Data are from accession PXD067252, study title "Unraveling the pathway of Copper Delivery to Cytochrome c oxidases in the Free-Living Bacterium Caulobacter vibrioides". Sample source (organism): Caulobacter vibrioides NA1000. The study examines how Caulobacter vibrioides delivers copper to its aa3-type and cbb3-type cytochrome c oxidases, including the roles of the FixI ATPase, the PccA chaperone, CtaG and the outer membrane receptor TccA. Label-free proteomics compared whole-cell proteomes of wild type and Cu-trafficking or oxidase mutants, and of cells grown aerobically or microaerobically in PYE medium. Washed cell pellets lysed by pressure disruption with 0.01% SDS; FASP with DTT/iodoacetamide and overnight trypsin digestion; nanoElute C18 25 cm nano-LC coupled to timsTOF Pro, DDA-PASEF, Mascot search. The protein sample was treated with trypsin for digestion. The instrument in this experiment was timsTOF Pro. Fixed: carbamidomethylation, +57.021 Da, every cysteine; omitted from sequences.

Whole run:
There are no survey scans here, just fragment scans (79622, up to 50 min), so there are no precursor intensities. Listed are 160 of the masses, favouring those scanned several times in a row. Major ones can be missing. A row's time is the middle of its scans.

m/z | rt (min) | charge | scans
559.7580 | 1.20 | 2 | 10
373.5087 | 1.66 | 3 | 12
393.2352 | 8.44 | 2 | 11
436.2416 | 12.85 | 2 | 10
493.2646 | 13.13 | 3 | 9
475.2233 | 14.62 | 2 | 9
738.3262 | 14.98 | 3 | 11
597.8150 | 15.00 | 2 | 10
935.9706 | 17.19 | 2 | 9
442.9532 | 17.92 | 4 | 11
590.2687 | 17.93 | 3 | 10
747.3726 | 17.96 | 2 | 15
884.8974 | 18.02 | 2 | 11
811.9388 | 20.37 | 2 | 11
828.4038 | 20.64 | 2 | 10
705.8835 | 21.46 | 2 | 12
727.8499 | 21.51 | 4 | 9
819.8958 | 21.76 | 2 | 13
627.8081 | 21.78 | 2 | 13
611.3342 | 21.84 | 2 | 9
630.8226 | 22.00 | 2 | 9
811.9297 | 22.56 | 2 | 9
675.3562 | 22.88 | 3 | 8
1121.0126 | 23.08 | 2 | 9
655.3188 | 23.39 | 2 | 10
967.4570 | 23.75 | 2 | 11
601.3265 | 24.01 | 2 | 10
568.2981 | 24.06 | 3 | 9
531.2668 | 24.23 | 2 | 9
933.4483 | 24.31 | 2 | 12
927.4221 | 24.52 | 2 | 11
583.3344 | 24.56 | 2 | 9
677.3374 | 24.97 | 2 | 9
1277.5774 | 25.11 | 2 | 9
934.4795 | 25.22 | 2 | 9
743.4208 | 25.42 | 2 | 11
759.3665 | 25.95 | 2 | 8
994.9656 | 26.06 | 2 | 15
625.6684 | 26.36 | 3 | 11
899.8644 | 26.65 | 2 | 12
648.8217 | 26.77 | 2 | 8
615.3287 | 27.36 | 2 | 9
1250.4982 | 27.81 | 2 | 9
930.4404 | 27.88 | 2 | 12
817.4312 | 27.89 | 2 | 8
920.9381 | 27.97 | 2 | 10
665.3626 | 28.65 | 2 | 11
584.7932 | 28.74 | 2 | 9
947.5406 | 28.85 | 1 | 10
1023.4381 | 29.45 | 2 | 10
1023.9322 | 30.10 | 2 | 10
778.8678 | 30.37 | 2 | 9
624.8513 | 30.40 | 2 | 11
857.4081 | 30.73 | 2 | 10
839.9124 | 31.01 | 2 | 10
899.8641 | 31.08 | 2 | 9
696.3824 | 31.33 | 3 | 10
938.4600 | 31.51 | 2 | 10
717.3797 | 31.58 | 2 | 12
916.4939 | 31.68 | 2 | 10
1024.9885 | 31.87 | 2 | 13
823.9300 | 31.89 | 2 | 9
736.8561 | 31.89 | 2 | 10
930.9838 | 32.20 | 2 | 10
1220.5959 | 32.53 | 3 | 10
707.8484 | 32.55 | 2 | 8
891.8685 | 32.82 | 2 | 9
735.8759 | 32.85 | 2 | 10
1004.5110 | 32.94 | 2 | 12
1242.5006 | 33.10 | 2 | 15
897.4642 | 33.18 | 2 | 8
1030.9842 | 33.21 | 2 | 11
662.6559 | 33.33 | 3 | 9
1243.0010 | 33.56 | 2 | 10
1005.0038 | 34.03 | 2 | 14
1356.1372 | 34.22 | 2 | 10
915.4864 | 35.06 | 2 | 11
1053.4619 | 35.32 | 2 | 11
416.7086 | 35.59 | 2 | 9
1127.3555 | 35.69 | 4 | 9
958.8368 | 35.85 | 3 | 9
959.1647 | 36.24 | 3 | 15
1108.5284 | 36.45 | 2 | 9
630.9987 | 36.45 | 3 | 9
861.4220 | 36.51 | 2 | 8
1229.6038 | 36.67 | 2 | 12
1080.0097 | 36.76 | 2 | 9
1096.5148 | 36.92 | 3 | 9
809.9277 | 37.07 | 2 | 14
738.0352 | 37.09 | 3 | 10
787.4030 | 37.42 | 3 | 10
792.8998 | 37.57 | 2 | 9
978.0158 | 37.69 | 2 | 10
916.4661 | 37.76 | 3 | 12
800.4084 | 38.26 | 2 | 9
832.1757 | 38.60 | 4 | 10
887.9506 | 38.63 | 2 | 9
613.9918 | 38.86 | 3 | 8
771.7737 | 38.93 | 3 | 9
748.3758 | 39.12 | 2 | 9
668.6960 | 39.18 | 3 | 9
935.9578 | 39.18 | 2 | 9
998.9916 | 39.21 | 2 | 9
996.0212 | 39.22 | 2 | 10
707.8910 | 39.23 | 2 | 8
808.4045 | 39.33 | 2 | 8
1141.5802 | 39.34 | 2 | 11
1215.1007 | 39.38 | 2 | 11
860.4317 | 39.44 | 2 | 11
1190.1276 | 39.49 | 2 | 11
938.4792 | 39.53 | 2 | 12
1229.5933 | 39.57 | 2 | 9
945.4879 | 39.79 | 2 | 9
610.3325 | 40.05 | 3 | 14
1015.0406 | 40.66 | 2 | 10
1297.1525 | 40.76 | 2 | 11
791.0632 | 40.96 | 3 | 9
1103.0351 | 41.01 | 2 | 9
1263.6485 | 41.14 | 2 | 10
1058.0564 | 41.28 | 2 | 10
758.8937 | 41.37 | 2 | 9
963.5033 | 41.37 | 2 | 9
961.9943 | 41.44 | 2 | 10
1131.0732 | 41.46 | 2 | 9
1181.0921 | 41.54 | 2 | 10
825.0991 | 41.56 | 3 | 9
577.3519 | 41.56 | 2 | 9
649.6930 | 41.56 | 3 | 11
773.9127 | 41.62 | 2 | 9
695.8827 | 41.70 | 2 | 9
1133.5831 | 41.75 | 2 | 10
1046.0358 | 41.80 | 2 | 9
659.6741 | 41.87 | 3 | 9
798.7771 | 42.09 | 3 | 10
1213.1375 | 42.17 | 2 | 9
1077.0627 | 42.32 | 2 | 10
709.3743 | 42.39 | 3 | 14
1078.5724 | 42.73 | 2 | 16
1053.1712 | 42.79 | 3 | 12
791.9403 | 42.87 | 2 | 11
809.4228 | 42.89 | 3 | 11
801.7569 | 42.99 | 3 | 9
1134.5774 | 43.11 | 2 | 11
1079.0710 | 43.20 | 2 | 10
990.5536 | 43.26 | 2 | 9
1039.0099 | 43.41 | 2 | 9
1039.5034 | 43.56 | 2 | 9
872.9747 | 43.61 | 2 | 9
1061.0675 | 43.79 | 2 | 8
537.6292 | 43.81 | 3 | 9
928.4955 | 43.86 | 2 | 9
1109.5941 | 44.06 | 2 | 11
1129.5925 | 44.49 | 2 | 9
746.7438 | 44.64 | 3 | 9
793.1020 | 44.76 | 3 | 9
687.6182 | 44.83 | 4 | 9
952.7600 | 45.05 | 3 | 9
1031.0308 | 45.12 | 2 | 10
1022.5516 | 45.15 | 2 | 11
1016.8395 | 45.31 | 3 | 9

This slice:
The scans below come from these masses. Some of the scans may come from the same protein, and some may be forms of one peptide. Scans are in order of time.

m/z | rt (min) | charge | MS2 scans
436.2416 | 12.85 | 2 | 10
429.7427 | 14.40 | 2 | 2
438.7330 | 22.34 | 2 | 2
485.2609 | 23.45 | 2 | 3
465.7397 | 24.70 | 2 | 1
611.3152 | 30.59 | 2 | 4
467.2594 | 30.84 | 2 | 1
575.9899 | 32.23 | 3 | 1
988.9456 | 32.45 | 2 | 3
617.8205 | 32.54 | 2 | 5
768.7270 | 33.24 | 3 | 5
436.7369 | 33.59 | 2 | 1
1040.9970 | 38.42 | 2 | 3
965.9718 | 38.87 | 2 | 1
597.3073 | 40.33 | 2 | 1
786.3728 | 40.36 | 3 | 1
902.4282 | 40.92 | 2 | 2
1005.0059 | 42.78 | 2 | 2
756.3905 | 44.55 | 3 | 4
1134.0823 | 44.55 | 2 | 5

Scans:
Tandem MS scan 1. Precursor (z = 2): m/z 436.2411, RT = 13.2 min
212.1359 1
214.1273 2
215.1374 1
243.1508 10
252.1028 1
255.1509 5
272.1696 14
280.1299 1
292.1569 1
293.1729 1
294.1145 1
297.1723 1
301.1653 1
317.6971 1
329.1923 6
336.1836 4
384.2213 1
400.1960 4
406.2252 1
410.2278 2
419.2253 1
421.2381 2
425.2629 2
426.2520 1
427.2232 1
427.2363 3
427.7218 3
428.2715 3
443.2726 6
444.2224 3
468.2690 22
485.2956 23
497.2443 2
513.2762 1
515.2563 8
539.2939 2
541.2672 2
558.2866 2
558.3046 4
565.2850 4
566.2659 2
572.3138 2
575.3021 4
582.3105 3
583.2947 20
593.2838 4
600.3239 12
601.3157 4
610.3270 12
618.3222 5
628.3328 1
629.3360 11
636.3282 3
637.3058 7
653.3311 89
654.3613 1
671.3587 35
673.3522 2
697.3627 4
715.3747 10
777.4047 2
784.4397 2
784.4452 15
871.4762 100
Top hit: no peptide assigned

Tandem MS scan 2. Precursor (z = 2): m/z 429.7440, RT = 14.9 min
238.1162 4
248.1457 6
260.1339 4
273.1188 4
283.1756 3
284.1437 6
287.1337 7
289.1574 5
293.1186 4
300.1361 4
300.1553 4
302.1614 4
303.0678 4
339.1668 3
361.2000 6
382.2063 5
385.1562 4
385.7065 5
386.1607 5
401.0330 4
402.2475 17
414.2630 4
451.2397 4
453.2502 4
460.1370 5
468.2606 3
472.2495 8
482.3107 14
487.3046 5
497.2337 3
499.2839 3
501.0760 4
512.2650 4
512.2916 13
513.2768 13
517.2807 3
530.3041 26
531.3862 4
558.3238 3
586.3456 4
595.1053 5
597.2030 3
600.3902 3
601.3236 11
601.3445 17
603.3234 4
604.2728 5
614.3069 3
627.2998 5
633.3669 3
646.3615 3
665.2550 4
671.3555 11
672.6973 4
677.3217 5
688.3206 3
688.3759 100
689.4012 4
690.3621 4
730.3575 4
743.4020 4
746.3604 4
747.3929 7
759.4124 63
Top hit: VASAQLNR (almost certain, 99%)
Peak assignments:
688.3759	y6
759.4124	y7
530.3041	y4
601.3445	y5
402.2475	y3
513.2768	y4-NH3
512.2916	y4-H2O
671.3555	y6-NH3
287.1337	int SAQ

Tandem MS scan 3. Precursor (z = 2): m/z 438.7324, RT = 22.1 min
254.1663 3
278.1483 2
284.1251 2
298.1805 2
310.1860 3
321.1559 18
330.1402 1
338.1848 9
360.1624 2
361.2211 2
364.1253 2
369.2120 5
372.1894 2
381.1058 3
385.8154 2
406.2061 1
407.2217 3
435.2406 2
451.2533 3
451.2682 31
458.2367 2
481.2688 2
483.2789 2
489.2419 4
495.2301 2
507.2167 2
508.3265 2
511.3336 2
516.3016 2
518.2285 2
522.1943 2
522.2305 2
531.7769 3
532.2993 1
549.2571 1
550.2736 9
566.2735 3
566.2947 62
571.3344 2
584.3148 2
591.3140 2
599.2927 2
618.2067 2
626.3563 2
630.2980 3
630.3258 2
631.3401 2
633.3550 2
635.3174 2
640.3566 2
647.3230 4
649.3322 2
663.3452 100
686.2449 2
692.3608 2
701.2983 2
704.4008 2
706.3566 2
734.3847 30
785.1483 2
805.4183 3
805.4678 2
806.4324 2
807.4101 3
Top hit: AAAPDIYR (almost certain, 99%)
Peak assignments:
663.3452	y5
566.2947	y4
451.2682	y3
734.3847	y6
321.1559	y2-NH3
338.1848	y2
805.4183	y7
284.1251	int APD

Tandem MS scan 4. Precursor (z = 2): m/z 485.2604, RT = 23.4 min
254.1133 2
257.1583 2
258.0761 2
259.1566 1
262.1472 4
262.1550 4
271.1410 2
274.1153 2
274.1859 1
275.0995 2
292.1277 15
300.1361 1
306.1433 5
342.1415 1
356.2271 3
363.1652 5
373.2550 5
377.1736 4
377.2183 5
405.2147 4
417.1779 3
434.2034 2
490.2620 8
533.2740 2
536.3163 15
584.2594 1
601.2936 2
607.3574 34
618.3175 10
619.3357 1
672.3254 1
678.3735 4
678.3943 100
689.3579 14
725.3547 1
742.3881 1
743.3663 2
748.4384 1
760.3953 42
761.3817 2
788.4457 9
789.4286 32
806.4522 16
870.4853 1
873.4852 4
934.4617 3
Top hit: YQAAYVVR (almost certain, 99%)
Peak assignments:
678.3943	y6
607.3574	y5
789.4286	y7-NH3
806.4522	y7
292.1277	b2
536.3163	y4
306.1433	int AAY
363.1652	b3
373.2550	y3
405.2147	int AAYV
417.1779	b4-NH3
356.2271	y3-NH3
275.0995	b2-NH3
257.1583	y2-NH3
434.2034	b4
271.1410	int QAA
274.1153	b2-H2O
274.1859	y2

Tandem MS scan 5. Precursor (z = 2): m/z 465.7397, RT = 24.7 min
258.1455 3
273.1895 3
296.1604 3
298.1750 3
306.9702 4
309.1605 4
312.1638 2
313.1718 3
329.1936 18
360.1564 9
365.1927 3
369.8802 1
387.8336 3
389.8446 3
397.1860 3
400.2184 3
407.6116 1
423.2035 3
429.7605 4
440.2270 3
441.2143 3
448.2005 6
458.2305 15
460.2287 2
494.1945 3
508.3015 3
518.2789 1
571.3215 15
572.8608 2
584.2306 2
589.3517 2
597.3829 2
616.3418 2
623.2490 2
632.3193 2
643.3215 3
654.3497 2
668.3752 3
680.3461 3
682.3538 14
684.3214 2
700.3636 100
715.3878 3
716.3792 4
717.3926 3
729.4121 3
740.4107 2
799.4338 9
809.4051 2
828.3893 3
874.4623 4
Top hit: MVEIEPGR (almost certain, 99%)
Peak assignments:
700.3636	y6
329.1936	y3
458.2305	y4
571.3215	y5
682.3538	y6-H2O
360.1564	b3
799.4338	y7
440.2270	y4-H2O
400.2184	y7^2
441.2143	y4-NH3
312.1638	y3-NH3

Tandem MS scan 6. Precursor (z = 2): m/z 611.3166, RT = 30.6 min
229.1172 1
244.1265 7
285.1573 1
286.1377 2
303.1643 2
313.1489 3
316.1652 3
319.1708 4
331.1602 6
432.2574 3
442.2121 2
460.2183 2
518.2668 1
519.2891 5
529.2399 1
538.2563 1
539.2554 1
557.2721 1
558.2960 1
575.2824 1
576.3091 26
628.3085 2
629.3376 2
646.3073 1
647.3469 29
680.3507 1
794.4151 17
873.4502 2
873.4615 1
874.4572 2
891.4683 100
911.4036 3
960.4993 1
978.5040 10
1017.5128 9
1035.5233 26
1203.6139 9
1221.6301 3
Top hit: SVGSPFAGSISGR (almost certain, 99%)
Peak assignments:
891.4683	y9
647.3469	y7
576.3091	y6
1035.5233	y11
794.4151	y8
978.5040	y10
1017.5128	y11-H2O
244.1265	b3
331.1602	b4
519.2891	y5
319.1708	y3
432.2574	y4
1221.6301	precursor
316.1652	int PFA
313.1489	b4-H2O
628.3085	b7-H2O
460.2183	int PFAGS
303.1643	a4
629.3376	y7-H2O
873.4615	y9-H2O
960.4993	y10-H2O
558.2960	y6-H2O
575.2824	b6
557.2721	b6-H2O
518.2668	y11^2

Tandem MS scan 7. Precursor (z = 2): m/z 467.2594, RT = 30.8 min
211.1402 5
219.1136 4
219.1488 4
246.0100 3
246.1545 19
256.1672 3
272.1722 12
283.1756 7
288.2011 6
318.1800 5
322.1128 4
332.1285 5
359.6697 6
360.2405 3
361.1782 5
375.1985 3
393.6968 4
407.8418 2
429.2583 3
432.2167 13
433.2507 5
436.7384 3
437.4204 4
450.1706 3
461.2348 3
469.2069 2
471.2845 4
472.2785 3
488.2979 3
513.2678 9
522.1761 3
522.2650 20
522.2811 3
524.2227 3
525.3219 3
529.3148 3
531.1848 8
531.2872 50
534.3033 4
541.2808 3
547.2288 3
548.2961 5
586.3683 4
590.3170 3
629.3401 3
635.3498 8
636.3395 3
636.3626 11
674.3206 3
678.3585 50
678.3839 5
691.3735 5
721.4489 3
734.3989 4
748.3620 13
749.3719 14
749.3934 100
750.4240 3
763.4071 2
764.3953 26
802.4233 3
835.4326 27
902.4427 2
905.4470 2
Top hit: AIAFVADAR (almost certain, 99%)
Peak assignments:
749.3934	y7
678.3585	y6
531.2872	y5
246.1545	y2
432.2167	y4
513.2678	y5-H2O
318.1800	int AFV
361.1782	y3
219.1136	int AF
375.1985	y7^2
256.1672	b3
Looks chimeric with: VAELFEAR, 2+, precursor 467.75. Ions: y4 522.2650, y5 635.3498, y6 764.3953, y7 835.4326

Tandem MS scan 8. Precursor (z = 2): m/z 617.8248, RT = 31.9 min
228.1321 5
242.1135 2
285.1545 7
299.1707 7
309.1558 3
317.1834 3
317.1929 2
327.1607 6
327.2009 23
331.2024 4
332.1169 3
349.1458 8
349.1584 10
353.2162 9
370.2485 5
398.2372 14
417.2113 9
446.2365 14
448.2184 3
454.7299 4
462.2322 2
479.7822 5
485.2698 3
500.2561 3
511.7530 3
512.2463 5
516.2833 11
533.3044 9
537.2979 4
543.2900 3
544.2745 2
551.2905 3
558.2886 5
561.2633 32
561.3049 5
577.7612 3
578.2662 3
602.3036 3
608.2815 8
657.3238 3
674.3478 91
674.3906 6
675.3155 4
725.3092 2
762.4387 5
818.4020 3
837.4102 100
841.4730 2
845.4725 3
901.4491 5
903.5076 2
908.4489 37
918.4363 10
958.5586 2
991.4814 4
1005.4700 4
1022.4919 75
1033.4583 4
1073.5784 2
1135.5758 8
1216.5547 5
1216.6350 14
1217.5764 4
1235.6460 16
Top hit: VLNAYLDEAAR (almost certain, 99%)
Peak assignments:
837.4102	y7
674.3478	y6
1022.4919	y9
908.4489	y8
561.2633	y5
327.2009	b3
446.2365	y4
398.2372	b4
1135.5758	y10
299.1707	int LNA
674.3906	b6
561.3049	b5
370.2485	a4
1005.4700	y9-NH3
454.7299	y8^2
511.7530	y9^2
543.2900	b5-H2O
657.3238	y6-NH3
544.2745	b5-NH3
317.1929	y3
462.2322	int LNAY

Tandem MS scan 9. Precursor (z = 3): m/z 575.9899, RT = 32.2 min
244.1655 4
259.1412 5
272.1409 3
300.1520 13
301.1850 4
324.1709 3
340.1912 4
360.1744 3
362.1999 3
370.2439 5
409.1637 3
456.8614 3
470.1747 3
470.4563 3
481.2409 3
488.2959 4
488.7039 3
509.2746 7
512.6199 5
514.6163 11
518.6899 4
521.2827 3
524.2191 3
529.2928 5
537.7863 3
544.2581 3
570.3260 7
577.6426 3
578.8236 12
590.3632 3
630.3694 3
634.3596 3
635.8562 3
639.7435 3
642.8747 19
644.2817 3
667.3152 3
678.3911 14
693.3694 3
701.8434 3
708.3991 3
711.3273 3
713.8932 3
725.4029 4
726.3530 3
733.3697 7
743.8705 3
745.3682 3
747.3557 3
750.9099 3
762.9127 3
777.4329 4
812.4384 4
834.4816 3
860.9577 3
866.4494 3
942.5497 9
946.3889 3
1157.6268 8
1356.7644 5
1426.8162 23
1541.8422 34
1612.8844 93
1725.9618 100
Top hit: IADAAKVDEAANLLRR (almost certain, 99%)
Peak assignments:
1725.9618	precursor
1612.8844	y15
1541.8422	y14
1426.8162	y13
642.8747	y11^2
678.3911	y12^2
578.8236	y10^2
514.6163	y14^3
942.5497	y8
570.3260	b6
529.2928	y9^2
370.2439	int AAKV
762.9127	y14-NH3^2
634.3596	y11-NH3^2

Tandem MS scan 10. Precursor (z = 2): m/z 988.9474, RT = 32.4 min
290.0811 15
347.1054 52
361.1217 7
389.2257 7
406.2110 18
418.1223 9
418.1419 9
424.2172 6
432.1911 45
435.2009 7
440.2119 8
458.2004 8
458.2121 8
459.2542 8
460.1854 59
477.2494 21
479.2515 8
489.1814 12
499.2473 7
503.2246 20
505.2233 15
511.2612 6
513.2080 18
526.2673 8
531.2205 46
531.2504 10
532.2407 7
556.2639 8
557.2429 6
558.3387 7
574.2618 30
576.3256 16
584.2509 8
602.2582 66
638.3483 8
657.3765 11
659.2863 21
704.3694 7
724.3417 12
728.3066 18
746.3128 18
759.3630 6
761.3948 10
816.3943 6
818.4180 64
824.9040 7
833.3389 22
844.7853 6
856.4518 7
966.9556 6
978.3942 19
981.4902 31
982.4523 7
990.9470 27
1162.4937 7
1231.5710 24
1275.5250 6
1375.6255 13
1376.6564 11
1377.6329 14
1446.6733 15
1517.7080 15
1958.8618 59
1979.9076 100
Top hit: CEGIAAGSSYYGGQVAGMAK (almost certain, 99%)
Peak assignments:
602.2582	b6
818.4180	y9
460.1854	b4
347.1054	b3
531.2205	b5
432.1911	a4
981.4902	y10
574.2618	a6
1231.5710	y12
833.3389	b9
659.2863	b7
477.2494	y5
503.2246	a5
978.3942	b10-H2O
513.2080	b5-H2O
406.2110	y4
728.3066	b8-H2O
746.3128	b8
576.3256	y6
1446.6733	y15
290.0811	b2
1517.7080	y16
1375.6255	y14
761.3948	y8
584.2509	b6-H2O
704.3694	y7
759.3630	y16^2

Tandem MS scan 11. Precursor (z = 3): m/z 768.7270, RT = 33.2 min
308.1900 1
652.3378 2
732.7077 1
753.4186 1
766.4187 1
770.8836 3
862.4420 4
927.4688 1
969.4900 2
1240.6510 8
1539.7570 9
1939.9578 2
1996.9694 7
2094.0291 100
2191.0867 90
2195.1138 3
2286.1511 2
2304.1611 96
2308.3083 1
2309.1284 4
Top hit: IPPGSEALPSDDRYQAAYVVR (highly likely, 90%)
Peak assignments:
2094.0291	y19
2304.1611	precursor
2191.0867	y20
1539.7570	y13
1240.6510	y10
1996.9694	y18
862.4420	y15^2
652.3378	b7
1939.9578	y17

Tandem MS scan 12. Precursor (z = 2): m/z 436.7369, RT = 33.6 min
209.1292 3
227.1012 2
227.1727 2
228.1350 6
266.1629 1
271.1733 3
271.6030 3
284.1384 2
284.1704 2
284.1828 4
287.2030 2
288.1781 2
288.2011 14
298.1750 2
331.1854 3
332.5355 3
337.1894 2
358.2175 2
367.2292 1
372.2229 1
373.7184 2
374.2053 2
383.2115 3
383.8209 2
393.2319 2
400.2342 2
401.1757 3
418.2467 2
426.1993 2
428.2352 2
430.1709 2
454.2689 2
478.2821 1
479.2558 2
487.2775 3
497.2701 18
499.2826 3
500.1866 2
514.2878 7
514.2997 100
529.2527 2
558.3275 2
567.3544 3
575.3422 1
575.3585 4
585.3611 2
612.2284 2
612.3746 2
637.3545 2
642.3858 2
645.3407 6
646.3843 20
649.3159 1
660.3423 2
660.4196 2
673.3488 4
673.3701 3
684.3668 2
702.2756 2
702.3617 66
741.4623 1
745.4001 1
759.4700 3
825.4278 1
Top hit: GLGMPELR (almost certain, 99%)
Peak assignments:
514.2997	y4
702.3617	y6
497.2701	y4-NH3
288.2011	y2
228.1350	b3
645.3407	y5
227.1012	int PE

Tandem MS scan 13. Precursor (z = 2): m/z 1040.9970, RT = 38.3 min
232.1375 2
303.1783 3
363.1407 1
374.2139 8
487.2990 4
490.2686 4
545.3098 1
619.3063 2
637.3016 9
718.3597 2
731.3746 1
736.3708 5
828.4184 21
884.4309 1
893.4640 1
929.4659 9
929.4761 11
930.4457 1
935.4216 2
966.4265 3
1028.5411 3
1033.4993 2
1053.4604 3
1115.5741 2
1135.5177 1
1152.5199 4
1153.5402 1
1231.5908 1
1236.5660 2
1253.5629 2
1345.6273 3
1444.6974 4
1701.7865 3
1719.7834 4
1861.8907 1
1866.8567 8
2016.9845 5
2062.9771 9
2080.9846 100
Top hit: LTFQM[Oxidation]VDDSVTPEDIAAGR (almost certain, 99%)
Peak assignments:
2080.9846	precursor
828.4184	y8
929.4659	y9
637.3016	b5
374.2139	y4
1866.8567	y17
736.3708	b6
1444.6974	y14
490.2686	b4
1152.5199	b10
487.2990	y5
1719.7834	y16
1701.7865	y16-H2O
966.4265	b8
303.1783	y3
1028.5411	y10
1053.4604	b9
1345.6273	y13
1115.5741	y11
1253.5629	b11
232.1375	y2
718.3597	b6-H2O
1236.5660	b11-NH3
1135.5177	b10-NH3
731.3746	y7

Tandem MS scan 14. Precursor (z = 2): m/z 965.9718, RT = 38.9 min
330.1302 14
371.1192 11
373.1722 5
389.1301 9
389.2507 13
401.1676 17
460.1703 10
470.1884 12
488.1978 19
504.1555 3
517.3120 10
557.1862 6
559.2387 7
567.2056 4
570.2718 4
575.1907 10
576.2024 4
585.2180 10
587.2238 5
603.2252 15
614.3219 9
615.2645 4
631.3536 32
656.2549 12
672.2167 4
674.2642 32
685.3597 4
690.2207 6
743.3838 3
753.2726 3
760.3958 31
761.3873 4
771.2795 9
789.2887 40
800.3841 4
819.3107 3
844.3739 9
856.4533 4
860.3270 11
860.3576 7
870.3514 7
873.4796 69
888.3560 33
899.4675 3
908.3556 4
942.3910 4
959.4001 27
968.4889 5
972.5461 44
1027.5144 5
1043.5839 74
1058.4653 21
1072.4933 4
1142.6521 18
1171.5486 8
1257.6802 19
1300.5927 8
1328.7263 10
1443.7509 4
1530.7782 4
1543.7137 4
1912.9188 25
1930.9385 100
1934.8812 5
Top hit: VDDASDADVAVLENQLTR (almost certain, 99%)
Peak assignments:
1930.9385	precursor
1043.5839	y9
873.4796	y7
972.5461	y8
789.2887	b8
888.3560	b9
631.3536	y5
674.2642	b7
760.3958	y6
959.4001	b10
1058.4653	b11
488.1978	b5
1257.6802	y11
1142.6521	y10
401.1676	b4
603.2252	b6
330.1302	b3
389.2507	y3
656.2549	b7-H2O
470.1884	b5-H2O
585.2180	b6-H2O
517.3120	y4
1328.7263	y12
771.2795	b8-H2O
614.3219	y5-NH3
389.1301	int DDAS
1171.5486	b12
1300.5927	b13
870.3514	b9-H2O
373.1722	a4
1530.7782	y14
856.4533	y7-NH3
1443.7509	y13

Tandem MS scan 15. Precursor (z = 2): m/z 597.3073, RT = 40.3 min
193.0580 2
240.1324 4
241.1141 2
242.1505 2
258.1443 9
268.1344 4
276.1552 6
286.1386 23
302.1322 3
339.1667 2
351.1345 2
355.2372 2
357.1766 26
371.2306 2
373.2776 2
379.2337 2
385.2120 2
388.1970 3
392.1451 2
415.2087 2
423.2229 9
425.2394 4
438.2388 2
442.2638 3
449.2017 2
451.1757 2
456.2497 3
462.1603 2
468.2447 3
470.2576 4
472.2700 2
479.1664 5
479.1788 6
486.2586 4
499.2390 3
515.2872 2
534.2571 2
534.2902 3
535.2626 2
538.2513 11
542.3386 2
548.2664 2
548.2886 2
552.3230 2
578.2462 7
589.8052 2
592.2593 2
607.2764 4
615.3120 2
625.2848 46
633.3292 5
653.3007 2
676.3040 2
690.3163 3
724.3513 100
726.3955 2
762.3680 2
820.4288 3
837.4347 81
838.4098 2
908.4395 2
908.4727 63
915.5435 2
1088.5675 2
Top hit: DGLAIVSDFEK (almost certain, 99%)
Peak assignments:
724.3513	y6
837.4347	y7
908.4727	y8
625.2848	y5
357.1766	b4
286.1386	b3
538.2513	y4
423.2229	y3
258.1443	a3
479.1788	int SDFE
276.1552	y2
470.2576	b5
607.2764	y5-H2O
442.2638	a5
302.1322	int VSD
392.1451	int DFE
339.1667	b4-H2O
371.2306	int AIVS
449.2017	int VSDF
242.1505	int GLA

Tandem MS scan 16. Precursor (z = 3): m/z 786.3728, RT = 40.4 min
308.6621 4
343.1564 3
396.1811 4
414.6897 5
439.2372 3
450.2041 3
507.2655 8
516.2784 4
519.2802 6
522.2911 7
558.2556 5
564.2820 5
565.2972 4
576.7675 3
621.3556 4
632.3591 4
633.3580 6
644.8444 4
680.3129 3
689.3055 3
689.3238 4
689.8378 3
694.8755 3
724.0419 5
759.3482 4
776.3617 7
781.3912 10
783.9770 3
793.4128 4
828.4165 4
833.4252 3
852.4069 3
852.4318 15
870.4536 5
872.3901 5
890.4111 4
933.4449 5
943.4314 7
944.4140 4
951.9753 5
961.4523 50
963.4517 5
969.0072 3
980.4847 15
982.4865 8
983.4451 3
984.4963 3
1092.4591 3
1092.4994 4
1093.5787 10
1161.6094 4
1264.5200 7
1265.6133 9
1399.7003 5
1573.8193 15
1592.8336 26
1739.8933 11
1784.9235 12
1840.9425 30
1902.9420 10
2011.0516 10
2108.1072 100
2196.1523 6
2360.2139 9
Top hit: HALANGPDNAMGDIQACVDFLK (almost certain, 99%)
Peak assignments:
961.4523	b10
980.4847	y8
852.4318	y7
781.3912	y6
1093.5787	y9
1265.6133	y11
507.2655	b5
776.3617	b8
943.4314	b10-H2O
1264.5200	b13
522.2911	y4
564.2820	b6
872.3901	b9-H2O
963.4517	y8-NH3
1092.4994	b11
890.4111	b9
621.3556	y5
759.3482	b8-NH3
944.4140	b10-NH3
689.8378	y12-H2O^2
680.3129	b14-H2O^2
689.3055	b14^2

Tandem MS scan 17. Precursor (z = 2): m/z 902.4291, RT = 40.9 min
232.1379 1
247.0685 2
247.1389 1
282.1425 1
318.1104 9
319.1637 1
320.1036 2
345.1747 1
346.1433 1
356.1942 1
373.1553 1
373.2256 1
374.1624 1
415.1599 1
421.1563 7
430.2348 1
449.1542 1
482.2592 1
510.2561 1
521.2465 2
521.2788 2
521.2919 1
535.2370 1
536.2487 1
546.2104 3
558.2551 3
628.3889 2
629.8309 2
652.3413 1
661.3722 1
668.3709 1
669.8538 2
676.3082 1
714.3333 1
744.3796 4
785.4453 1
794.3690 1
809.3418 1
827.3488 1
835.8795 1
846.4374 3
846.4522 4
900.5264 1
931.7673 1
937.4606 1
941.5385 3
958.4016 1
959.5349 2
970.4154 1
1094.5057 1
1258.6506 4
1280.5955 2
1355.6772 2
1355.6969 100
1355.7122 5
Top hit: MDAMPPSDLPEVAFAGR (highly likely, 90%)
Peak assignments:
1355.6969	y13
318.1104	b3
421.1563	a4
846.4522	y8
1258.6506	y12
546.2104	b5
941.5385	y9-H2O
629.8309	y12^2
521.2788	y5
959.5349	y9
232.1379	y2
958.4016	b9
449.1542	b4
510.2561	int PPSDL

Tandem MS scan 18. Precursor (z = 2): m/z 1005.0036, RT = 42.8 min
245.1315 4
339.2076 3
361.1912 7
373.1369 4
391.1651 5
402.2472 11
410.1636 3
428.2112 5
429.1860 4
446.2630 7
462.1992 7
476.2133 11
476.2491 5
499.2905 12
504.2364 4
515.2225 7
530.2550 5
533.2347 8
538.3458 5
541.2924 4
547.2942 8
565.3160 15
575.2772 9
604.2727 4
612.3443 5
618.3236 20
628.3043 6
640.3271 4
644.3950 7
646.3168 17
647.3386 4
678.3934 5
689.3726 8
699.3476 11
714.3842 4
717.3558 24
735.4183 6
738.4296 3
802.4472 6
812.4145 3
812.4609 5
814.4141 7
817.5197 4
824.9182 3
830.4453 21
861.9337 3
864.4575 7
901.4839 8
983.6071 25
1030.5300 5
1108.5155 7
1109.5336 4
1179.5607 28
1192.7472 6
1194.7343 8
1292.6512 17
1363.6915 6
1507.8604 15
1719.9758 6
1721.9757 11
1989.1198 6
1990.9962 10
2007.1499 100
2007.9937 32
Top hit: AAFADGIALAEDEGLYGVAR (almost certain, 99%)
Peak assignments:
1179.5607	y11
717.3558	b8
830.4453	b9
618.3236	a7
1292.6512	y12
646.3168	b7
565.3160	y5
699.3476	b8-H2O
402.2472	y4
476.2133	b5
533.2347	b6
901.4839	b10
361.1912	b4
515.2225	b6-H2O
864.4575	y8
1108.5155	y10
735.4183	y7
628.3043	b7-H2O
1363.6915	y13
802.4472	a9
678.3934	y6
1030.5300	b11
391.1651	int FADG
812.4145	b9-H2O
824.9182	y16^2

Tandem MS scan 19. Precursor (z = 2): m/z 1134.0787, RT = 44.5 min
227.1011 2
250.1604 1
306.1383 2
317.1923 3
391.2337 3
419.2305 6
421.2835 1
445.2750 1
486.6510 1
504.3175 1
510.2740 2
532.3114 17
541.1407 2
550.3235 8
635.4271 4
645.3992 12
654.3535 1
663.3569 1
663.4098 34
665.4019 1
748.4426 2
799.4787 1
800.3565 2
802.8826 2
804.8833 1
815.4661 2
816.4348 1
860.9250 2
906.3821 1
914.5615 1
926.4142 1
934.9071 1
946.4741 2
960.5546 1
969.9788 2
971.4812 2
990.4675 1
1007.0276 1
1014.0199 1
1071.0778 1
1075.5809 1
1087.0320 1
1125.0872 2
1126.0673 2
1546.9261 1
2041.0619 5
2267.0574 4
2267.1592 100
Top hit: EPPILLPGAADFTEEQIEAAR (highly likely, 90%)
Peak assignments:
2267.1592	precursor
663.4098	b6
532.3114	b5-H2O
645.3992	b6-H2O
550.3235	b5
419.2305	b4-H2O
2041.0619	y19
317.1923	y3
802.8826	y15^2
227.1011	b2
1125.0872	precursor-H2O^2
421.2835	int PPIL
799.4787	b8-H2O
816.4348	y7

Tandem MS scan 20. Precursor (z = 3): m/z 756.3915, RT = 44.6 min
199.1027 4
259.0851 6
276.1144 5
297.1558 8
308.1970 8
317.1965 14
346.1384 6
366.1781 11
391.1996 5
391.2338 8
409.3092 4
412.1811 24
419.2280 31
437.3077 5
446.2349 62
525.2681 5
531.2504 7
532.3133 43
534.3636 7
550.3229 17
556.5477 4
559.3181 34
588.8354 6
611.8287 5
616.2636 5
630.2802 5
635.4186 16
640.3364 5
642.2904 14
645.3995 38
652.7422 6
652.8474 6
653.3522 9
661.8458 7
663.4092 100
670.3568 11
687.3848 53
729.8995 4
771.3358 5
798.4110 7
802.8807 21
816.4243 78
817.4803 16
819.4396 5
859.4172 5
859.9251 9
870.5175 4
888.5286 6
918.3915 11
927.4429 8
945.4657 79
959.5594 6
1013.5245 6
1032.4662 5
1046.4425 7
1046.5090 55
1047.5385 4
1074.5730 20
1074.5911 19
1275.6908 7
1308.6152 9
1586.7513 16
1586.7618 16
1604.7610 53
Same neutral mass as scan 19, in a different charge state and at about the same time. The peaks in common include scan 19's b5, b6, y3, y7 and y15^2.
Top hit: EPPILLPGAADFTEEQIEAAR (almost certain, 99%)
Peak assignments:
663.4092	b6
945.4657	y8
816.4243	y7
446.2349	y4
1046.5090	y9
687.3848	y6
1604.7610	y15
532.3133	b5-H2O
645.3995	b6-H2O
559.3181	y5
419.2280	b4-H2O
412.1811	int PGAAD
802.8807	y15^2
1074.5911	b11
550.3229	b5
817.4803	b8
1586.7513	y15-H2O
635.4186	a6
317.1965	y3
670.3568	y6-NH3
1308.6152	y11
859.9251	y16^2 isotope
297.1558	int PGAA
927.4429	y8-H2O
308.1970	int PPI
534.3636	int PPILL
798.4110	y7-H2O
959.5594	b10
888.5286	b9
859.4172	y16^2
870.5175	b9-H2O

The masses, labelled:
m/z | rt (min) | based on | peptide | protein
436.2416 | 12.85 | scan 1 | unknown | -
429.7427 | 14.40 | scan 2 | VASAQLNR | parE3
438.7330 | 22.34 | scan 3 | AAAPDIYR | Gluconate kinase (A0A0H3C6T3)
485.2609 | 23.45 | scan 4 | YQAAYVVR | secD
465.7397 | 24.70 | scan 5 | MVEIEPGR | Alpha/beta hydrolase family protein (A0A0H3CD12)
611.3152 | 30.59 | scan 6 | SVGSPFAGSISGR | secD
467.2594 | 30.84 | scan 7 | AIAFVADAR | Alpha/beta hydrolase family protein (A0A0H3CD12)
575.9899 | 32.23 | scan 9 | IADAAKVDEAANLLRR | secD
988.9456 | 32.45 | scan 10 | CEGIAAGSSYYGGQVAGMAK | Carboxymethylenebutenolidase (A0A0H3C611)
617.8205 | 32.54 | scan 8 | VLNAYLDEAAR | Gluconate kinase (A0A0H3C6T3)
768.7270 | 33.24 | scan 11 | IPPGSEALPSDDRYQAAYVVR | secD
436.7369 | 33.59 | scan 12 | GLGMPELR | engB
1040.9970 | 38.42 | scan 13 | LTFQM[Oxidation]VDDSVTPEDIAAGR | secD
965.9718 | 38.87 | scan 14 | VDDASDADVAVLENQLTR | Gluconate kinase (A0A0H3C6T3)
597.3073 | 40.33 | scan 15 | DGLAIVSDFEK | Alpha/beta hydrolase family protein (A0A0H3CD12)
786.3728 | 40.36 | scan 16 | HALANGPDNAMGDIQACVDFLK | Carboxymethylenebutenolidase (A0A0H3C611)
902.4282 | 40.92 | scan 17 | MDAMPPSDLPEVAFAGR | engB
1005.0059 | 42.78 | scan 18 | AAFADGIALAEDEGLYGVAR | 2-hydroxychromene-2-carboxylate isomerase (A0A0H3C6V0)
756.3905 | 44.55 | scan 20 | EPPILLPGAADFTEEQIEAAR | engB
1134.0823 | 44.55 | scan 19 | EPPILLPGAADFTEEQIEAAR | engB

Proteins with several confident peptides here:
- Scans 3, 8 and 14: 3 peptides of Gluconate kinase (CCNA_00968, A0A0H3C6T3). These scans cover residues 72-79, 263-273 and 454-471 of its 499 residues.
- Scans 4, 6, 9, 11 and 13: 5 peptides of Protein translocase subunit SecD (secD, A0A0H3C9Q4). These scans cover residues 103-131 and 212-251 of its 532 residues.
- Scans 5, 7 and 15: 3 peptides of Alpha/beta hydrolase family protein (CCNA_03409, A0A0H3CD12). These scans cover residues 38-45, 107-117 and 307-315 of its 318 residues.
- Scans 10 and 16: 2 peptides of Carboxymethylenebutenolidase (CCNA_00511, A0A0H3C611). These scans cover residues 86-107 and 131-150 of its 226 residues.
- Scans 12, 17, 19 and 20: 3 peptides of Probable GTP-binding protein EngB (engB, B8H1E7). These scans cover residues 10-30, 46-62 and 212-219 of its 229 residues.